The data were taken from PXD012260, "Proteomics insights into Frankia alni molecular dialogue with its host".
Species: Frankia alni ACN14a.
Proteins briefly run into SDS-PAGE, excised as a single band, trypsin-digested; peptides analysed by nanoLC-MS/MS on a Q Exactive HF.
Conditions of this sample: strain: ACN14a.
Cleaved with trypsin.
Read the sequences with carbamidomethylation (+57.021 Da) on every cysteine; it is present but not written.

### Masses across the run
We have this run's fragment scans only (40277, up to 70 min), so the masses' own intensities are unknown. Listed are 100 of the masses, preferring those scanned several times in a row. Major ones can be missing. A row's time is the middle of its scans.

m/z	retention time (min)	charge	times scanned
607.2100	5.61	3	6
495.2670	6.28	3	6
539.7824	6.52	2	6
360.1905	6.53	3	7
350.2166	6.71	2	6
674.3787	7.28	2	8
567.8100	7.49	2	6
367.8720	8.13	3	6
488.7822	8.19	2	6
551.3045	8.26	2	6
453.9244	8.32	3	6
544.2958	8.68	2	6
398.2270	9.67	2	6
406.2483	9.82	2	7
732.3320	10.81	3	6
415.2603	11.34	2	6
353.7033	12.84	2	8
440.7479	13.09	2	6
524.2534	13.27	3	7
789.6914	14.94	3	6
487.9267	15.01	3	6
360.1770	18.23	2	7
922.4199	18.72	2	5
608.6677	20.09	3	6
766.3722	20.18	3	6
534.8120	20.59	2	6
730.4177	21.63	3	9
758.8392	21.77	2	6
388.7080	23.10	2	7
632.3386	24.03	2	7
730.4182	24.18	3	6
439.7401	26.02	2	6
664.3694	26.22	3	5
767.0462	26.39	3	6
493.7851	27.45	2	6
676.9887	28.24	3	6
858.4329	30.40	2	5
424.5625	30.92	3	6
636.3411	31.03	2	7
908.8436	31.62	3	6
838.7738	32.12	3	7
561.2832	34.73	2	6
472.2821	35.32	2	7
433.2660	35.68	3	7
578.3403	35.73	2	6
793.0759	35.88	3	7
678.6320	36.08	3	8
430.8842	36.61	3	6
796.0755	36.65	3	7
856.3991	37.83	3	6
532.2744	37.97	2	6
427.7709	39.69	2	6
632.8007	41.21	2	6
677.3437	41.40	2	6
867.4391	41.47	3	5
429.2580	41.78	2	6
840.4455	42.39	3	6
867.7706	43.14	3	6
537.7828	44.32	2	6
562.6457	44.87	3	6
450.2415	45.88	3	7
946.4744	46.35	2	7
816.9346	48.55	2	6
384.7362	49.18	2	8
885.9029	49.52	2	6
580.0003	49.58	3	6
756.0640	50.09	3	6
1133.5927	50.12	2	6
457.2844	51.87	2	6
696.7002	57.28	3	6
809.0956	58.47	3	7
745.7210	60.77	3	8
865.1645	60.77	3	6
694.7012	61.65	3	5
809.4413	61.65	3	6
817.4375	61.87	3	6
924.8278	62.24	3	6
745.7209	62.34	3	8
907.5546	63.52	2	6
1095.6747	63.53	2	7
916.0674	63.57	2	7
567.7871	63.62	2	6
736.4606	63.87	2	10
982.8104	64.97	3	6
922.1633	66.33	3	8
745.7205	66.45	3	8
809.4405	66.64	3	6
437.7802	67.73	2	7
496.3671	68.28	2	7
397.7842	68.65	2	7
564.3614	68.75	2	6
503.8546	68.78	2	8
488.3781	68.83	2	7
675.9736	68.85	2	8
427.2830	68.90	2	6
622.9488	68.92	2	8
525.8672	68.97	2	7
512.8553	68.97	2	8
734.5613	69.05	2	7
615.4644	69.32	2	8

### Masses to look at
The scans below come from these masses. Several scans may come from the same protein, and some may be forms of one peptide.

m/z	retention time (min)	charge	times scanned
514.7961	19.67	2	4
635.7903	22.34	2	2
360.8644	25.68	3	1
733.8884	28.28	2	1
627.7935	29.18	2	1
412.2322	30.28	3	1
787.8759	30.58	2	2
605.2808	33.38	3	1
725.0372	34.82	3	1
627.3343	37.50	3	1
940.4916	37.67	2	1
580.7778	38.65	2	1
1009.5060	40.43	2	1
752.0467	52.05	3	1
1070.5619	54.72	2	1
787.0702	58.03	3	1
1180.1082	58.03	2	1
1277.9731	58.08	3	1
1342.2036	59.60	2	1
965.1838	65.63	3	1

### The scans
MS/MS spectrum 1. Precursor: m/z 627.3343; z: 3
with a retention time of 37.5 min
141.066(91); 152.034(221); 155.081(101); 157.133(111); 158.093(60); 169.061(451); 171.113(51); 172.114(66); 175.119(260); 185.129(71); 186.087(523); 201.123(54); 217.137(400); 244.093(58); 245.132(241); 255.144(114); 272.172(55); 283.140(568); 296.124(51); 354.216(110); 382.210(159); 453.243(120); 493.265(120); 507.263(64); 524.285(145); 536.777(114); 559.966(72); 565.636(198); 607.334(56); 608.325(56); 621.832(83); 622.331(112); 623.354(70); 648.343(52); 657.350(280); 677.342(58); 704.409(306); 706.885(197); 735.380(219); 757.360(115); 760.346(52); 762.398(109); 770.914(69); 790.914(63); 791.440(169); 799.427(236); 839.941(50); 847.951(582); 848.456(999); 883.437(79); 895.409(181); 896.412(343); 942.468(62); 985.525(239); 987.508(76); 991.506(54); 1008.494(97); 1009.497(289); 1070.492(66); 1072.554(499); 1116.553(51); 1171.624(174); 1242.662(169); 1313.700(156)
Fragment annotation:
  175.119 y1 +R
  704.409 y6
  791.440 y7 +S
  848.456 y8 +G
  985.525 y9 +H
  493.265 y9 2+
  1072.554 y10 +S
  536.777 y10 2+
  1171.624 y11 +V
  1242.662 y12 +A
  621.832 y12 2+
  1313.700 y13 +A
  657.350 y13 2+
  706.885 y14 2+ +V
  770.914 y15 2+ +Q
  799.427 y16 2+ +G
  847.951 y17 2+ +P
  565.636 y17 3+
  608.325 y18 3+ +Q
  186.087 b2 +GQ
  283.140 b3 +P
  648.343 y13-H2O 2+
  762.398 y15-NH3 2+
  790.914 y16-NH3 2+
  169.061 b2-NH3
  158.093 a2
  255.144 a3
  155.081 int(PG)
  171.113 int(VA)
  382.210 int(PGQV)
  453.243 int(PGQVA)
  524.285 int(PGQVAA)
  622.331 y12 2+ isotope
Proposed sequence: GQPGQVAAVSHGSPATLFR
Confidence in the match: probable, 90%
Source protein: Uncharacterized protein (FRAAL6597, Q0RBG6)

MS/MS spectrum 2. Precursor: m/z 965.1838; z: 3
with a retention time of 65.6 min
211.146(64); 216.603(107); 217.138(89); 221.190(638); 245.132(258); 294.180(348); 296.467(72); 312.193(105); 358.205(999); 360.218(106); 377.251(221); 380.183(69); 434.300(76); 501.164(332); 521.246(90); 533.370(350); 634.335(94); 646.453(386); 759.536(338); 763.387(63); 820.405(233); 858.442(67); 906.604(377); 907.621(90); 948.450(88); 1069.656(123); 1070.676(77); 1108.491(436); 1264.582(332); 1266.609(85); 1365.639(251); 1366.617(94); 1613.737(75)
Fragment annotation: none made
Proposed sequence: not identified

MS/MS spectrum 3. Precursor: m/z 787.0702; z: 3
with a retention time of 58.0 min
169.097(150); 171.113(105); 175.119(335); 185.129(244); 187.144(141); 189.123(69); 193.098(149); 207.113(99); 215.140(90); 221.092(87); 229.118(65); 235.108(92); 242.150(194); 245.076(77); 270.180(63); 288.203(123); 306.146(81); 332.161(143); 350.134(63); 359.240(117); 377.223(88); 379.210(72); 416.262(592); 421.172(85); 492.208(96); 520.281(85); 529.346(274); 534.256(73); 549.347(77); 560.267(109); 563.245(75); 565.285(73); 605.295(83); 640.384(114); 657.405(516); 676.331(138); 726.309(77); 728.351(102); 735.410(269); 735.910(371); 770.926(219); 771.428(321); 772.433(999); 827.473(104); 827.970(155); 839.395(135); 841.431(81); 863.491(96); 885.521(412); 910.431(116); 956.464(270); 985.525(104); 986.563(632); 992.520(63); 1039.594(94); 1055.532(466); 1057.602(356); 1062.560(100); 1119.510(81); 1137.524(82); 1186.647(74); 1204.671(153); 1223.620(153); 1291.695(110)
Fragment annotation:
  175.119 y1 +R
  288.203 y2 +L
  359.240 y3 +A
  416.262 y4 +G
  529.346 y5 +L
  657.405 y6 +Q
  772.433 y7 +D
  885.521 y8 +L
  986.563 y9 +T
  1057.602 y10 +A
  1204.671 y11 +F
  1291.695 y12 +S
  185.129 b2 +AL
  242.150 b3 +G
  534.256 b5 +YE
  605.295 b6 +A
  676.331 b7 +A
  839.395 b8 +Y
  910.431 b9 +A
  640.384 y6-NH3
  1039.594 y10-H2O
  1137.524 b12-H2O
  171.113 int(LG)
  187.144 int(TL-CO)
  193.098 int(GY-CO)
  207.113 int(AY-CO)
  215.140 int(TL)
  221.092 int(GY)
  229.118 int(LD)
  235.108 int(AY)
  306.146 int(AAY)
  350.134 int(GYE)
  421.172 int(GYEA)
Proposed sequence: ALGYEAAYAGTSFATLDQLGALR
Confidence in the match: confident, 99%
Source protein: Uncharacterized protein (FRAAL6597, Q0RBG6)

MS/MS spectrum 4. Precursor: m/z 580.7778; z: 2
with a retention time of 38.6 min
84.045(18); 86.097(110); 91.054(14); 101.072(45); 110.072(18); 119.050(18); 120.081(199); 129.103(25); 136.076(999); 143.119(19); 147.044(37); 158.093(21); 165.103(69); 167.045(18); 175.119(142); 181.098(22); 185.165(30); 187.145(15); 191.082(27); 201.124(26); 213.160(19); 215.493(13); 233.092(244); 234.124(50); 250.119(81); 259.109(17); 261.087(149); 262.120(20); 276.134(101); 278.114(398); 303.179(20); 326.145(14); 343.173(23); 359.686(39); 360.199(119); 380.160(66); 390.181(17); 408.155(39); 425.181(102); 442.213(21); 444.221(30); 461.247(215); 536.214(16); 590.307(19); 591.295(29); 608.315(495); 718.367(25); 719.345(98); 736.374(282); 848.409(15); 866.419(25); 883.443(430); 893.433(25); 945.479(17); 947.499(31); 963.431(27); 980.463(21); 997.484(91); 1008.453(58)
Fragment annotation:
  175.119 y1 +R
  303.179 y2 +Q
  360.199 y3 +G
  461.247 y4 +T
  608.315 y5 +F
  736.374 y6 +Q
  883.443 y7 +F
  997.484 y8 +N
  278.114 b2 +YN
  425.181 b3 +F
  158.093 y1-NH3
  343.173 y3-NH3
  444.221 y4-NH3
  590.307 y5-H2O
  718.367 y6-H2O
  719.345 y6-NH3
  359.686 y6-H2O 2+
  866.419 y7-NH3
  980.463 y8-NH3
  261.087 b2-NH3
  408.155 b3-NH3
  536.214 b4-NH3
  250.119 a2
  234.124 int(NF-CO)
  262.120 int(NF)
  276.134 int(FQ)
  84.045 immonium Q-NH3
  101.072 immonium Q
  120.081 immonium F
  136.076 immonium Y
Proposed sequence: YNFQFTGQR
Confidence in the match: confident, 99%
Source protein: Uncharacterized protein (FRAAL6597, Q0RBG6)

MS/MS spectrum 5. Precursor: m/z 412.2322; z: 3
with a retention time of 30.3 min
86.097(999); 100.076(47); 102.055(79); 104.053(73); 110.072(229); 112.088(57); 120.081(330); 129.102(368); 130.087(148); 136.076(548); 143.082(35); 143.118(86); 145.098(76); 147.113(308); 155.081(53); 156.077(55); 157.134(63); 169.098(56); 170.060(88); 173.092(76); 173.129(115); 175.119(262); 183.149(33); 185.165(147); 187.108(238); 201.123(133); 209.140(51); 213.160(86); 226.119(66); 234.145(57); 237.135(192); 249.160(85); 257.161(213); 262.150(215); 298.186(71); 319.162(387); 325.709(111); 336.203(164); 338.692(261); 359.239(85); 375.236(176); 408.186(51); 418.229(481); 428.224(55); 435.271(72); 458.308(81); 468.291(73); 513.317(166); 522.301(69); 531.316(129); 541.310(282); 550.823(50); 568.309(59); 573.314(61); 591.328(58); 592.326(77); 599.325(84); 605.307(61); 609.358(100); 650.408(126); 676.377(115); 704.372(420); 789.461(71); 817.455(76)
Fragment annotation:
  147.113 y1 +K
  319.162 y3 +GD
  418.229 y4 +V
  531.316 y5 +I
  568.309 y10 2+
  428.224 b4
  541.310 b5 +I
  704.372 b6 +Y
  817.455 b7 +I
  129.102 y1-H2O
  130.087 y1-NH3
  262.150 b5-H2O 2+
  187.108 a2
  513.317 a5
  676.377 a6
  789.461 a7
  185.165 int(IV-CO)
  213.160 int(IV)
  86.097 immonium L/I
  112.088 immonium R-NH3
  136.076 immonium Y
Proposed sequence: VDRGIYIVGDK
Confidence in the match: confident, 99%
Source protein: Uncharacterized protein (FRAAL6597, Q0RBG6)

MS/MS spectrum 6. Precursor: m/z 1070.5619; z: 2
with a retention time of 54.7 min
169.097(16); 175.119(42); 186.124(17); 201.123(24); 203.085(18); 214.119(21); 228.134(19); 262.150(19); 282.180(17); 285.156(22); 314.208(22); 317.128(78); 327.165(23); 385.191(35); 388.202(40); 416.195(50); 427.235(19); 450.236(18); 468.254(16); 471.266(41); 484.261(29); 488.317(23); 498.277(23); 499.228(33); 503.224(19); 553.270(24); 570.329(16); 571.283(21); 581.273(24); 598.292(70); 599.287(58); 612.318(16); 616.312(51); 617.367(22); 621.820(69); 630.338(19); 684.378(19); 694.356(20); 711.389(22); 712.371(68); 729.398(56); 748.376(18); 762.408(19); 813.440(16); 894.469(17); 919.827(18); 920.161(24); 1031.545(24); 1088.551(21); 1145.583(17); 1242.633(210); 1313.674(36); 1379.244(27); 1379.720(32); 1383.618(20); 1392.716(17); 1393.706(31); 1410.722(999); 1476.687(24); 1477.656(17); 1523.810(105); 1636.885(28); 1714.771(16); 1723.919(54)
Fragment annotation:
  175.119 y1 +R
  262.150 y2 +S
  488.317 y4 +LI
  617.367 y5 +E
  1031.545 y9
  1088.551 y10 +G
  1145.583 y11 +G
  1242.633 y12 +P
  621.820 y12 2+
  1313.674 y13 +A
  1410.722 y14 +P
  1523.810 y15 +L
  762.408 y15 2+
  1636.885 y16 +L
  1723.919 y17 +S
  203.085 b2 +MA
  317.128 b3 +N
  416.195 b4 +V
  503.224 b5 +S
  616.312 b6 +L
  729.398 b7 +L
  1393.706 b15
  1392.716 y14-H2O
  598.292 b6-H2O
  599.287 b6-NH3
  711.389 b7-H2O
  712.371 b7-NH3
  388.202 a4
  169.097 int(PA)
  186.124 int(NV-CO)
  201.123 int(SL)
  214.119 int(NV)
  282.180 int(LPA)
  285.156 int(ANV)
  314.208 int(SLL)
Proposed sequence: MANVSLLPAPGGPSTEELISR as its M+1 isotope
Confidence in the match: confident, 99%
Source protein: Uncharacterized protein (FRAAL6597, Q0RBG6)

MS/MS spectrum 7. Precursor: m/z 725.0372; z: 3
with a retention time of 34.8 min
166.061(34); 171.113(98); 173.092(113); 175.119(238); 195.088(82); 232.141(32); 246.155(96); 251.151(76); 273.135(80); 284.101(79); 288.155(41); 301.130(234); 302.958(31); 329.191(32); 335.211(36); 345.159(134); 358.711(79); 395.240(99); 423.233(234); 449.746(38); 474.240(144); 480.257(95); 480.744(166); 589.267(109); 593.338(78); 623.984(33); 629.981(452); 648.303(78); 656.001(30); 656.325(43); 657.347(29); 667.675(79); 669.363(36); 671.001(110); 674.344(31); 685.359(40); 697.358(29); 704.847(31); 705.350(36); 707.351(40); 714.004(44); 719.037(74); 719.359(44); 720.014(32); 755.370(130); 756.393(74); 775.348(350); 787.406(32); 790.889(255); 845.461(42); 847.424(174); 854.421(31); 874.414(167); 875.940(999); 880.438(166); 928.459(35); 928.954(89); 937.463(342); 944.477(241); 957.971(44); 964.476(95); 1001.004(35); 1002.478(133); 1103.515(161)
Fragment annotation:
  175.119 y1 +R
  358.711 y6 2+
  845.461 y7 +E
  480.744 y8 2+ +D
  648.303 y11 2+ +GYD
  704.847 y12 2+ +I
  755.370 y13 2+ +T
  790.889 y14 2+ +A
  847.424 y15 2+ +L
  875.940 y16 2+ +G
  944.477 y17 2+ +H
  629.981 y17 3+
  1001.004 y18 2+ +L
  667.675 y18 3+
  173.092 b2 +TA
  423.233 b4 +LH
  480.257 b5 +G
  593.338 b6 +L
  395.240 a4
  719.037 precursor-H2O 3+
  719.359 precursor-NH3 3+
  171.113 int(GL)
  195.088 int(HG)
  251.151 int(LH)
  705.350 y12 2+ isotope
Proposed sequence: TALHGLATIGYDDEGVQTRR
Confidence in the match: confident, 99%
Source protein: Uncharacterized protein (FRAAL6597, Q0RBG6)

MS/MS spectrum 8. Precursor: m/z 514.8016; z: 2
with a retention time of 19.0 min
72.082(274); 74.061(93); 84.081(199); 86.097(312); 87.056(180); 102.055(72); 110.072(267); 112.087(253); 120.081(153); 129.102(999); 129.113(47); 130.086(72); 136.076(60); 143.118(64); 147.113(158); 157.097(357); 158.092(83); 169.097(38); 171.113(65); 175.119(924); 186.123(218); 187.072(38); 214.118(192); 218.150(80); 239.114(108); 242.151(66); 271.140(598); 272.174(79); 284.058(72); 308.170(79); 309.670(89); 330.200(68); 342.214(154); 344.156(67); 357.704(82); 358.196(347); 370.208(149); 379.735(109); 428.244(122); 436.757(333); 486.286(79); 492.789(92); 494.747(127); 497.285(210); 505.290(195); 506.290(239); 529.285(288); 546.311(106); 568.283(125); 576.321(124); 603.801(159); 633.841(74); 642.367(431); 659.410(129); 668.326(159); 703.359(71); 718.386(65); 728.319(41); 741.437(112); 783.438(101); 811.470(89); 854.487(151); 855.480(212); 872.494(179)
Fragment annotation:
  175.119 y1 +R
  546.311 y4 +NTR
  330.200 y5 2+ +L
  379.735 y6 2+ +V
  436.757 y7 2+ +N
  486.286 y8 2+ +V
  157.097 b2 +GV
  271.140 b3 +N
  370.208 b4 +V
  854.487 b8
  158.092 y1-NH3
  529.285 y4-NH3
  642.367 y5-NH3
  741.437 y6-NH3
  855.480 y7-NH3
  428.244 y7-NH3 2+
  129.102 a2
  342.214 a4
  506.290 precursor-NH3 2+
  186.123 int(VN-CO)
  214.118 int(VN)
  72.082 immonium V
  74.061 immonium T
  86.097 immonium L/I
  87.056 immonium N
  112.087 immonium R-NH3
  129.113 immonium R
Proposed sequence: GVNVLNTRR
Confidence in the match: confident, 99%
Source protein: Uncharacterized protein (FRAAL6597, Q0RBG6)

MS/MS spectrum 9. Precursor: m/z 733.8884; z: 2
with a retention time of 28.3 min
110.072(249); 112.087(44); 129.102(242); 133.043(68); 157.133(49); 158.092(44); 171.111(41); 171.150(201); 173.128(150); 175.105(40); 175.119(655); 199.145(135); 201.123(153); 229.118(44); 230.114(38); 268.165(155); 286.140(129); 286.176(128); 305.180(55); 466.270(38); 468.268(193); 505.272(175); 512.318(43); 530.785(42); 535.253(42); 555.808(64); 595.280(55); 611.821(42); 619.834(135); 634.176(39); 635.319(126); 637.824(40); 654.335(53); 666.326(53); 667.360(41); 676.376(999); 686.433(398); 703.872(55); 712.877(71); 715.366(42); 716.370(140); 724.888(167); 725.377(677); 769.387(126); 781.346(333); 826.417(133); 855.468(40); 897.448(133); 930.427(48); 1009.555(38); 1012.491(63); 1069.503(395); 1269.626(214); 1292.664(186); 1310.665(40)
Fragment annotation:
  175.119 y1 +R
  686.433 y5
  1009.555 y8 +HAD
  505.272 y8 2+
  555.808 y9 2+ +T
  619.834 y11 2+ +GA
  676.376 y12 2+ +L
  229.118 b2 +DL
  286.140 b3 +G
  595.280 b6 +ATH
  666.326 b7 +A
  781.346 b8 +D
  1292.664 b12
  158.092 y1-NH3
  855.468 y7-NH3
  667.360 y12-H2O 2+
  637.824 b12-H2O 2+
  201.123 a2
  724.888 precursor-H2O 2+
  725.377 precursor-NH3 2+
  230.114 int(GAT)
  512.318 int(IRIE)
  110.072 immonium H
  112.087 immonium R-NH3
Proposed sequence: DLGATHADIRIER
Confidence in the match: confident, 99%
Source protein: Uncharacterized protein (FRAAL6597, Q0RBG6)
Probably co-isolated: VVSIGDATAADHGVR (2+), giving b2 199.145, b3 286.176, y4 468.268, y6 654.335, y8 826.417, y11 1069.503, y13 1269.626

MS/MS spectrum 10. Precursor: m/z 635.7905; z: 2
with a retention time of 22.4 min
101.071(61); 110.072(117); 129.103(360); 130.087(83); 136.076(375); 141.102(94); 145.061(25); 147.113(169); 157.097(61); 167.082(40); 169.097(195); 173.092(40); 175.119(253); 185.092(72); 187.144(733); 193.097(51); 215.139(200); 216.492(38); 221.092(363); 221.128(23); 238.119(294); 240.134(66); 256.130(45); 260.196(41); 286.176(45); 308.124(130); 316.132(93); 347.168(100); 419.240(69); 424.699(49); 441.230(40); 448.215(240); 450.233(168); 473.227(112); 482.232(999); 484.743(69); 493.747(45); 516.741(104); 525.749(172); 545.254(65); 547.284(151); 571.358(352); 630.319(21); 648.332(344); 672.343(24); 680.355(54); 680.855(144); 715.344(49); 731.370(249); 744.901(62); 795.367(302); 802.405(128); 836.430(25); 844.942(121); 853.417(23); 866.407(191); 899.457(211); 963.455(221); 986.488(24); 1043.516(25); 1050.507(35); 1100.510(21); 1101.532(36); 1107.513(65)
Fragment annotation:
  175.119 y1 +R
  347.168 y3 +GD
  448.215 y4 +T
  547.284 y5 +V
  648.332 y6 +T
  795.367 y7 +M[Oxidation]
  866.407 y8 +A
  963.455 y9 +P
  482.232 y9 2+
  525.749 y10 2+ +S
  1107.513 y11 +G
  221.092 b2 +YG
  308.124 b3 +S
  630.319 y6-H2O
  731.370 y7-CH4SO
  802.405 y8-CH4SO
  424.699 y8-H2O 2+
  899.457 y9-CH4SO
  450.233 y9-CH4SO 2+
  473.227 y9-H2O 2+
  986.488 y10-CH4SO
  493.747 y10-CH4SO 2+
  516.741 y10-H2O 2+
  1043.516 y11-CH4SO
  545.254 y11-H2O 2+
  193.097 a2
  141.102 int(PA-CO)
  145.061 int(GS)
  157.097 int(SP-CO)
  167.082 int(SP-H2O)
  169.097 int(PA)
  185.092 int(SP)
  238.119 int(SPA-H2O)
  256.130 int(SPA)
  316.132 int(PAM[Oxidation])
  136.076 immonium Y
Proposed sequence: YGSPAM[Oxidation]TVTGDR
Confidence in the match: confident, 99%
Source protein: Uncharacterized protein (FRAAL6597, Q0RBG6)

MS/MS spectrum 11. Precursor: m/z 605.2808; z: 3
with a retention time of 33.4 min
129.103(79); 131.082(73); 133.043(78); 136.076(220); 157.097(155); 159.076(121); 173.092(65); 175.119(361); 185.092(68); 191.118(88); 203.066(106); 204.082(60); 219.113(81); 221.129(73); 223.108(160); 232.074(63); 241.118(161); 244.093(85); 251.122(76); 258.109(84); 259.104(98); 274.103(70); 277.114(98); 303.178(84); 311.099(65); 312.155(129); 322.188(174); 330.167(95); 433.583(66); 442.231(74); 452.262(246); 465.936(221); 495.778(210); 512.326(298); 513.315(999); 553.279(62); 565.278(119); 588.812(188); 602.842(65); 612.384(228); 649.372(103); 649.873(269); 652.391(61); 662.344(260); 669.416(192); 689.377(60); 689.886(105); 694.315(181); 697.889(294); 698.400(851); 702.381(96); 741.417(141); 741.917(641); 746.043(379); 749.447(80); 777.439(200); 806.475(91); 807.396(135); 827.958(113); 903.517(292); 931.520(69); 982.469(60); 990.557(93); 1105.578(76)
Fragment annotation:
  175.119 y1 +R
  303.178 y2 +Q
  513.315 y4 +PI
  612.384 y5 +V
  749.447 y6 +H
  903.517 y8 +PG
  452.262 y8 2+
  990.557 y9 +S
  495.778 y9 2+
  1105.578 y10 +D
  588.812 y11 2+ +A
  662.344 y12 2+ +F
  203.066 b2 +SN[Deamidated]
  274.103 int(ADS)
  133.043 immonium C(cam)
Proposed sequence: SN[Deamidated]GCAFADSPGHVPIQR
Confidence in the match: probable, 95%
Source protein: Uncharacterized protein (FRAAL6597, Q0RBG6)

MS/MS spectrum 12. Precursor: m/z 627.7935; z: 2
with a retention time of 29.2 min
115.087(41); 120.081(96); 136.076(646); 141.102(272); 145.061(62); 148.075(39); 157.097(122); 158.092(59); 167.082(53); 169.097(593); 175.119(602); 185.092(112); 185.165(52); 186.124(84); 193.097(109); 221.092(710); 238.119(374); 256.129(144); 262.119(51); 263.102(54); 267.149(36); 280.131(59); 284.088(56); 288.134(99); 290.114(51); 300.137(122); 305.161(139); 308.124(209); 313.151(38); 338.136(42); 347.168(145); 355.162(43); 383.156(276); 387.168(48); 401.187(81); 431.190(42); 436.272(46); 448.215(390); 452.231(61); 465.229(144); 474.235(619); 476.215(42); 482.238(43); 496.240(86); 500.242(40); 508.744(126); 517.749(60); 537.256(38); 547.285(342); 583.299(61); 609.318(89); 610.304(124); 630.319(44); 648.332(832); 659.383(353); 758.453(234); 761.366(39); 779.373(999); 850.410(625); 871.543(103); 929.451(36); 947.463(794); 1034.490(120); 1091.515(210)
Compared with scan 10, this peptide measures about 15.99 Da lighter. Recurring here: scan 10's b2, b3, y1, y3, y4, y5 and y6. Shifted by that mass, divided by the ion's charge: that scan's y7 to 779.373, y8 to 850.410, y9 to 947.463, y9 2+ to 474.235, y10 2+ to 517.749.
Fragment annotation:
  175.119 y1 +R
  347.168 y3 +GD
  448.215 y4 +T
  547.285 y5 +V
  648.332 y6 +T
  779.373 y7 +M
  850.410 y8 +A
  947.463 y9 +P
  474.235 y9 2+
  1034.490 y10 +S
  517.749 y10 2+
  1091.515 y11 +G
  221.092 b2 +YG
  308.124 b3 +S
  476.215 b5 +PA
  158.092 y1-NH3
  431.190 y4-NH3
  630.319 y6-H2O
  761.366 y7-H2O
  929.451 y9-H2O
  465.229 y9-H2O 2+
  508.744 y10-H2O 2+
  537.256 y11-H2O 2+
  290.114 b3-H2O
  387.168 b4-H2O
  193.097 a2
  280.131 a3
  141.102 int(PA-CO)
  145.061 int(GS)
  157.097 int(SP-CO)
  167.082 int(SP-H2O)
  169.097 int(PA)
  185.092 int(SP)
  238.119 int(SPA-H2O)
  256.129 int(SPA)
  300.137 int(PAM)
  313.151 int(GSPA)
  401.187 int(PAMT)
  136.076 immonium Y
Proposed sequence: YGSPAMTVTGDR
Confidence in the match: confident, 99%
Source protein: Uncharacterized protein (FRAAL6597, Q0RBG6)

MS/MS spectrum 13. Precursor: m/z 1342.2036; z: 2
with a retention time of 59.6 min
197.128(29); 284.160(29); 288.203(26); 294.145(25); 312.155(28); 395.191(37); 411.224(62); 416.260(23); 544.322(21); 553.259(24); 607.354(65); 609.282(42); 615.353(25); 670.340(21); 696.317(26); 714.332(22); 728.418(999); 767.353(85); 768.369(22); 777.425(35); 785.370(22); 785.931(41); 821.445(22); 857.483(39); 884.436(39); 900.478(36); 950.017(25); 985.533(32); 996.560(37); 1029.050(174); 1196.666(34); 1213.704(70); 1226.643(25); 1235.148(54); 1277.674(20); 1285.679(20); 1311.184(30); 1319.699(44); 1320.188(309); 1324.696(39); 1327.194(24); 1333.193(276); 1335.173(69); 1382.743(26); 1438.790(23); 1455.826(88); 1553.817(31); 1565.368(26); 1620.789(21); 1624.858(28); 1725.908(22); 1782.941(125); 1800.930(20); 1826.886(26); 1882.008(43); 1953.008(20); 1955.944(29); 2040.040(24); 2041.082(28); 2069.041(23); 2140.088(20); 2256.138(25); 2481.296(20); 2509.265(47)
Fragment annotation: none made
Proposed sequence: no confident match

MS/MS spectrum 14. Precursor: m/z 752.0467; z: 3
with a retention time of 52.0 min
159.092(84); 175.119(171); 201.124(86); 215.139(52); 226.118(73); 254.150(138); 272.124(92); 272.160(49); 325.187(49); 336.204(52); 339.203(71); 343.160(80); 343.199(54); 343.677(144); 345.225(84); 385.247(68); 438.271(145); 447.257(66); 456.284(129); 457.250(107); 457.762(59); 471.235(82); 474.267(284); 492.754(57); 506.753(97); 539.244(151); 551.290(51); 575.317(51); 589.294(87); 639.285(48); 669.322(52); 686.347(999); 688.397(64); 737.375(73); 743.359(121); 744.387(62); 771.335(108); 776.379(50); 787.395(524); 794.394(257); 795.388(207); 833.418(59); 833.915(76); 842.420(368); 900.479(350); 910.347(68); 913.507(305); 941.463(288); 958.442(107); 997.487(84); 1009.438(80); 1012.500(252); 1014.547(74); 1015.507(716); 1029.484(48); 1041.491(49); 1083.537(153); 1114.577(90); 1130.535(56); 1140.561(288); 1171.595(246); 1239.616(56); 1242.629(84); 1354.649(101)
Fragment annotation:
  175.119 y1 +R
  345.225 y3 +AV
  474.267 y4 +E
  589.294 y5 +D
  686.347 y6 +P
  343.677 y6 2+
  787.395 y7 +T
  900.479 y8 +L
  1015.507 y9 +D
  1114.577 y10 +V
  1171.595 y11 +G
  1242.629 y12 +A
  336.204 b3 +VVH
  551.290 b6 +GGT
  737.375 b7 +W
  794.394 b8 +G
  941.463 b9 +F
  471.235 b9 2+
  1012.500 b10 +A
  506.753 b10 2+
  1083.537 b11 +A
  1140.561 b12 +G
  1239.616 b13 +V
  1354.649 b14 +D
  833.418 b17 2+ +LTP
  669.322 y6-NH3
  997.487 y9-H2O
  776.379 b8-H2O
  215.139 int(LT)
  272.124 int(GVD)
  343.160 int(AGVD)
  159.092 immonium W
  833.915 b17 2+ isotope
Proposed sequence: VVHGGTWGFAAGVDLTPDEAVR
Confidence in the match: confident, 99%
Source protein: Uncharacterized protein (FRAAL6597, Q0RBG6)
Probably co-isolated: SPAHGGSGDSGVLTAYGVFEGMR (3+), giving y8 958.442, b12 1009.438, y9 1029.484, y10 1130.535

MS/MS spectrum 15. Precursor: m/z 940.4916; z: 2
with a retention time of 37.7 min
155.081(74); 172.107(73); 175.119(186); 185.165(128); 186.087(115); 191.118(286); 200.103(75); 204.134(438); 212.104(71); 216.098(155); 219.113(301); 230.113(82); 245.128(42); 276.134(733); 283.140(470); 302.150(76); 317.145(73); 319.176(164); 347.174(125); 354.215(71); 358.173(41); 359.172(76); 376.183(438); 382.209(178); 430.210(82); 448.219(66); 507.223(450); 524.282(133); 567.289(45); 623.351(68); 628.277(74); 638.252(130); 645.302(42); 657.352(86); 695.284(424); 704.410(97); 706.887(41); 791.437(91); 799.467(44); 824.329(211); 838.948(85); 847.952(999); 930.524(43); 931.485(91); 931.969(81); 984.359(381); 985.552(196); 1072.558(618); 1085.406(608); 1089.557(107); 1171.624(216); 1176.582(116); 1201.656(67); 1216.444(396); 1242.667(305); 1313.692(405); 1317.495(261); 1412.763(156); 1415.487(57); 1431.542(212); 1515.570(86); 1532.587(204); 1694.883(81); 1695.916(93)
Same neutral mass as scan 1, at another charge and at about the same time. Shared peaks include that scan's y7, y10, y11, y12, y13, y13 2+, y14 2+ and y17 2+.
Fragment annotation:
  175.119 y1 +R
  704.410 y6
  791.437 y7 +S
  1072.558 y10 +SHG
  1171.624 y11 +V
  1242.667 y12 +A
  1313.692 y13 +A
  657.352 y13 2+
  1412.763 y14 +V
  706.887 y14 2+
  1694.883 y17 +PGQ
  847.952 y17 2+
  186.087 b2 +GQ
  283.140 b3 +P
  567.289 b6 +GQV
  1089.557 b12
  1176.582 b13 +S
  838.948 y17-H2O 2+
  931.485 precursor-H2O 2+
  931.969 precursor-NH3 2+
  382.209 int(PGQV)
  524.282 int(PGQVAA)
Proposed sequence: GQPGQVAAVSHGSPATLFR
Confidence in the match: confident, 99%
Source protein: Uncharacterized protein (FRAAL6597, Q0RBG6)
Probably co-isolated: FAGATNTMTCEGMMGDGK (2+), giving y2 204.134, b2 219.113, b3 276.134, b4 347.174, y4 376.183, b5 448.219, y5 507.223, y7 695.284, y8 824.329, y9 984.359, y10 1085.406, y11 1216.444, y12 1317.495, y13 1431.542, y14 1532.587

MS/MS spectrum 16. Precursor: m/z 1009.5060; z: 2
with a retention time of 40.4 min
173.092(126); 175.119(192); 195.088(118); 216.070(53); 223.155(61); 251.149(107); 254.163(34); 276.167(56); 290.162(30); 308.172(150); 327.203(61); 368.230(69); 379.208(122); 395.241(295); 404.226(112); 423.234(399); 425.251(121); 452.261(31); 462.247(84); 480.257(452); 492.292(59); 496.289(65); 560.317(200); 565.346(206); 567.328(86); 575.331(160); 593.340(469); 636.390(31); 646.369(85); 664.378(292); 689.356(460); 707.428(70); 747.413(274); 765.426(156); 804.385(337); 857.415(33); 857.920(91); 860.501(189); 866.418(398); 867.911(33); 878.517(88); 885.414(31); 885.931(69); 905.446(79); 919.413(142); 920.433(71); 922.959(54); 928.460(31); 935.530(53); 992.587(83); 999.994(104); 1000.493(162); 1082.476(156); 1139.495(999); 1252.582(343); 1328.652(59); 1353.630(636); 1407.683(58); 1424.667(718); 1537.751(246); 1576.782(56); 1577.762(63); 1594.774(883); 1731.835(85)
Fragment annotation:
  175.119 y1 +R
  276.167 y2 +T
  404.226 y3 +Q
  560.317 y5 +GV
  689.356 y6 +E
  804.385 y7 +D
  919.413 y8 +D
  1082.476 y9 +Y
  1139.495 y10 +G
  1252.582 y11 +I
  1353.630 y12 +T
  1424.667 y13 +A
  1537.751 y14 +L
  1594.774 y15 +G
  1731.835 y16 +H
  866.418 y16 2+
  922.959 y17 2+ +L
  173.092 b2 +TA
  423.234 b4 +LH
  480.257 b5 +G
  593.340 b6 +L
  664.378 b7 +A
  765.426 b8 +T
  878.517 b9 +I
  935.530 b10 +G
  1328.652 b13 +YDD
  857.415 y16-H2O 2+
  462.247 b5-H2O
  575.331 b6-H2O
  646.369 b7-H2O
  747.413 b8-H2O
  860.501 b9-H2O
  395.241 a4
  452.261 a5
  565.346 a6
  999.994 precursor-H2O 2+
  1000.493 precursor-NH3 2+
  195.088 int(HG)
  223.155 int(LH-CO)
  251.149 int(LH)
  308.172 int(LHG)
  379.208 int(ALHG)
  857.920 y16-H2O 2+ isotope
Proposed sequence: TALHGLATIGYDDEGVQTR as its M+1 isotope
Confidence in the match: confident, 99%
Source protein: Uncharacterized protein (FRAAL6597, Q0RBG6)

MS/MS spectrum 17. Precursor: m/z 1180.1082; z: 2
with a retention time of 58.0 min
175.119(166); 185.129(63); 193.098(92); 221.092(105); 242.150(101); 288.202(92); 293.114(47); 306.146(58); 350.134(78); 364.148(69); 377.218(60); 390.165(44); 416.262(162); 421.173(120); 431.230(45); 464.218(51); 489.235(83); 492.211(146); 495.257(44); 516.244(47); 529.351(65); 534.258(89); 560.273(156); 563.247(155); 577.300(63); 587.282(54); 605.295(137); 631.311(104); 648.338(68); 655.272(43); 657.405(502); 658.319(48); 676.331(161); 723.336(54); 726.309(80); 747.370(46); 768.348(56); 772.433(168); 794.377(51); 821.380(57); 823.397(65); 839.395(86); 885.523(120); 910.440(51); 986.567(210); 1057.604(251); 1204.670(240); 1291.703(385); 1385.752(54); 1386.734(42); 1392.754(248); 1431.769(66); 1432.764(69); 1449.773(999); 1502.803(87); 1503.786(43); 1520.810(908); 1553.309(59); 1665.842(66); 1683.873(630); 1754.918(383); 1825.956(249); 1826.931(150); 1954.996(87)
Same neutral mass as scan 3, in a different charge state and at about the same time. Recurring here: scan 3's y5, y6, y7, y8, y9, y10, y11 and y12.
Fragment annotation:
  175.119 y1 +R
  288.202 y2 +L
  416.262 y4 +GA
  529.351 y5 +L
  657.405 y6 +Q
  772.433 y7 +D
  885.523 y8 +L
  986.567 y9 +T
  1057.604 y10 +A
  1204.670 y11 +F
  1291.703 y12 +S
  1392.754 y13 +T
  1449.773 y14 +G
  1520.810 y15 +A
  1683.873 y16 +Y
  1754.918 y17 +A
  1825.956 y18 +A
  1954.996 y19 +E
  185.129 b2 +AL
  242.150 b3 +G
  534.258 b5 +YE
  605.295 b6 +A
  676.331 b7 +A
  839.395 b8 +Y
  910.440 b9 +A
  1431.769 y14-H2O
  1502.803 y15-H2O
  1503.786 y15-NH3
  516.244 b5-H2O
  587.282 b6-H2O
  658.319 b7-H2O
  821.380 b8-H2O
  577.300 a6
  648.338 a7
  193.098 int(GY-CO)
  221.092 int(GY)
  293.114 int(YE)
  306.146 int(AAY)
  350.134 int(GYE)
  364.148 int(YEA)
  421.173 int(GYEA)
  1432.764 y14-H2O isotope
Proposed sequence: ALGYEAAYAGTSFATLDQLGALR
Confidence in the match: probable, 90%
Source protein: Uncharacterized protein (FRAAL6597, Q0RBG6)

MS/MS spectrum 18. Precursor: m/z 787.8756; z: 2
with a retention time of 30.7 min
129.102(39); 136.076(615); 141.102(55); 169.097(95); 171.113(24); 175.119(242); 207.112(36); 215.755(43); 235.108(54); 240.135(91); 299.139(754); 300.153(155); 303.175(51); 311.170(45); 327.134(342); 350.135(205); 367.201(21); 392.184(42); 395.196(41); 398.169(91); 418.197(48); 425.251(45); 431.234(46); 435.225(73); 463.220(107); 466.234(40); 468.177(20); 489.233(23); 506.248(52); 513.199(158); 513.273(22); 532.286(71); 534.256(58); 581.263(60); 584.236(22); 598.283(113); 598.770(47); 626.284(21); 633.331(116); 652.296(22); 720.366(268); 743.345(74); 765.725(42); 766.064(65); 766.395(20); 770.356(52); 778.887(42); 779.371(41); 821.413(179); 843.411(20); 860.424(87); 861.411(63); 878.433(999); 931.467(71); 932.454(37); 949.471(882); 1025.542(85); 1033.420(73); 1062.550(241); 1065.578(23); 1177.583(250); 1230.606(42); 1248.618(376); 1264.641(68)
Fragment annotation:
  175.119 y1 +R
  303.175 y2 +Q
  431.234 y3 +Q
  532.286 y4 +T
  633.331 y5 +T
  720.366 y6 +S
  821.413 y7 +T
  878.433 y8 +G
  949.471 y9 +A
  1062.550 y10 +L
  1177.583 y11 +D
  1248.618 y12 +A
  327.134 b2 +YY
  398.169 b3 +A
  513.199 b4 +D
  626.284 b5 +L
  860.424 y8-H2O
  861.411 y8-NH3
  931.467 y9-H2O
  932.454 y9-NH3
  466.234 y9-H2O 2+
  1230.606 y12-H2O
  299.139 a2
  779.371 precursor-NH3 2+
  207.112 int(YA-CO)
  235.108 int(YA)
  300.153 int(ADL)
  350.135 int(YAD)
  418.197 int(STTQ)
  463.220 int(YADL)
  136.076 immonium Y
Proposed sequence: YYADLAGTSTTQQR
Confidence in the match: confident, 99%
Source protein: Uncharacterized protein (FRAAL6597, Q0RBG6)

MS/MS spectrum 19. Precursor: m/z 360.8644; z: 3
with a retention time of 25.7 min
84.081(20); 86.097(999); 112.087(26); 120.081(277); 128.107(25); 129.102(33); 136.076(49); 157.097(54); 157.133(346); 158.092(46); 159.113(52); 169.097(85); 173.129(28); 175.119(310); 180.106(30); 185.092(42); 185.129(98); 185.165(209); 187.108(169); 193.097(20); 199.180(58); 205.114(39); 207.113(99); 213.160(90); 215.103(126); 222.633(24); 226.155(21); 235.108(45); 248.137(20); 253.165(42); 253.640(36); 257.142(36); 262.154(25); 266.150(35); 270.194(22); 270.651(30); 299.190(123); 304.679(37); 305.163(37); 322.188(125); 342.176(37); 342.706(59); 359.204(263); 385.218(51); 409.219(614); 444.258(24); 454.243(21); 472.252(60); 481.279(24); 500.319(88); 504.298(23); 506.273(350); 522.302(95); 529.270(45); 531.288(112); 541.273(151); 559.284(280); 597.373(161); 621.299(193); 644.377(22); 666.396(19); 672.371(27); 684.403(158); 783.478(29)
Fragment annotation:
  175.119 y1 +R
  322.188 y2 +F
  409.219 y3 +S
  205.114 y3 2+
  522.302 y4 +L
  270.194 b2 +LR
  385.218 b3 +D
  472.252 b4 +S
  559.284 b5 +S
  672.371 b6 +L
  158.092 y1-NH3
  305.163 y2-NH3
  504.298 y4-H2O
  253.165 b2-NH3
  454.243 b4-H2O
  541.273 b5-H2O
  444.258 a4
  531.288 a5
  644.377 a6
  207.113 int(SF-CO)
  235.108 int(SF)
  86.097 immonium L/I
  112.087 immonium R-NH3
  120.081 immonium F
Proposed sequence: LRDSSLSFR
Confidence in the match: confident, 99%
Source protein: Uncharacterized protein (FRAAL6597, Q0RBG6)

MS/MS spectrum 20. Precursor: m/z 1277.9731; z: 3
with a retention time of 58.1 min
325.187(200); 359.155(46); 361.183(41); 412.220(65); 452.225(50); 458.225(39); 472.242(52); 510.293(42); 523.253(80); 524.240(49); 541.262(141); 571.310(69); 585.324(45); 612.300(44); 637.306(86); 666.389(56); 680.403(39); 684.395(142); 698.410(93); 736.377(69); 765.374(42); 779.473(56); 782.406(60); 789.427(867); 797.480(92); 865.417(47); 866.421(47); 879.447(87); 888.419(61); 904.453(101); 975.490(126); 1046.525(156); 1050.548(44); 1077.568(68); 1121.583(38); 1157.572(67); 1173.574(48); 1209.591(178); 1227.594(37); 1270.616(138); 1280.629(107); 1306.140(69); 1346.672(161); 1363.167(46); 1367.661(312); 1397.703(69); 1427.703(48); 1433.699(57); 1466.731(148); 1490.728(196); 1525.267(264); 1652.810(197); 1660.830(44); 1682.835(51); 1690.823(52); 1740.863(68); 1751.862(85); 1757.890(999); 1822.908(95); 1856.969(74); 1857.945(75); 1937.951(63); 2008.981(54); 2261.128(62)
Fragment annotation:
  361.183 y3 +DAR
  789.427 y7
  904.453 y8 +D
  975.490 y9 +A
  1046.525 y10 +A
  1209.591 y11 +Y
  1280.629 y12 +A
  1367.661 y13 +S
  1466.731 y14 +V
  1652.810 y15 +W
  1751.862 y16 +V
  1937.951 y18 +DA
  1157.572 y22 2+
  1270.616 y24 2+ +PE
  1306.140 y25 2+ +A
  1525.267 y29 2+
  782.406 b8
  2008.981 b20
  765.374 b8-NH3
  325.187 int(PLN)
  412.220 int(PLNS)
  510.293 int(PVELA)
  541.262 int(PLNSE)
Proposed sequence: VAAPLNSEPVELAPEPAHADAVWVSAYAADPFAIDAR as its M+1 isotope
Confidence in the match: probable, 95%
Source protein: Uncharacterized protein (FRAAL6597, Q0RBG6)

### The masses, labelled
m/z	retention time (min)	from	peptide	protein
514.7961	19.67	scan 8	GVNVLNTRR	Uncharacterized protein (Q0RBG6)
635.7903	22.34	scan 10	YGSPAM[Oxidation]TVTGDR	Uncharacterized protein (Q0RBG6)
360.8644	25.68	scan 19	LRDSSLSFR	Uncharacterized protein (Q0RBG6)
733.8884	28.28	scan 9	DLGATHADIRIER	Uncharacterized protein (Q0RBG6)
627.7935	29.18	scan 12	YGSPAMTVTGDR	Uncharacterized protein (Q0RBG6)
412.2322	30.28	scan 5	VDRGIYIVGDK	Uncharacterized protein (Q0RBG6)
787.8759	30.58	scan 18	YYADLAGTSTTQQR	Uncharacterized protein (Q0RBG6)
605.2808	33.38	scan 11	SN[Deamidated]GCAFADSPGHVPIQR	Uncharacterized protein (Q0RBG6)
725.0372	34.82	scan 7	TALHGLATIGYDDEGVQTRR	Uncharacterized protein (Q0RBG6)
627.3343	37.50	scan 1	GQPGQVAAVSHGSPATLFR	Uncharacterized protein (Q0RBG6)
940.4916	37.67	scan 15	GQPGQVAAVSHGSPATLFR	Uncharacterized protein (Q0RBG6)
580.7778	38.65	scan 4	YNFQFTGQR	Uncharacterized protein (Q0RBG6)
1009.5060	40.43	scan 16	TALHGLATIGYDDEGVQTR as its M+1 isotope	Uncharacterized protein (Q0RBG6)
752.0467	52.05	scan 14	VVHGGTWGFAAGVDLTPDEAVR	Uncharacterized protein (Q0RBG6)
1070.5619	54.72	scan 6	MANVSLLPAPGGPSTEELISR as its M+1 isotope	Uncharacterized protein (Q0RBG6)
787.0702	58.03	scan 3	ALGYEAAYAGTSFATLDQLGALR	Uncharacterized protein (Q0RBG6)
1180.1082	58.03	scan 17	ALGYEAAYAGTSFATLDQLGALR	Uncharacterized protein (Q0RBG6)
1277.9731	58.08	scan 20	VAAPLNSEPVELAPEPAHADAVWVSAYAADPFAIDAR as its M+1 isotope	Uncharacterized protein (Q0RBG6)
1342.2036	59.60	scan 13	unlabelled	-
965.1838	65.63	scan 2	unlabelled	-

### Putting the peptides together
- Scans 1, 3, 4, 5, 6, 7, 8, 9, 10, 11, 12, 14, 15, 16, 17, 18, 19 and 20: 15 peptides of Uncharacterized protein (FRAAL6597, Q0RBG6). These scans cover residues 82-103, 122-143, 154-190, 224-237, 334-388, 419-467, 476-484 and 533-560 of its 564 residues.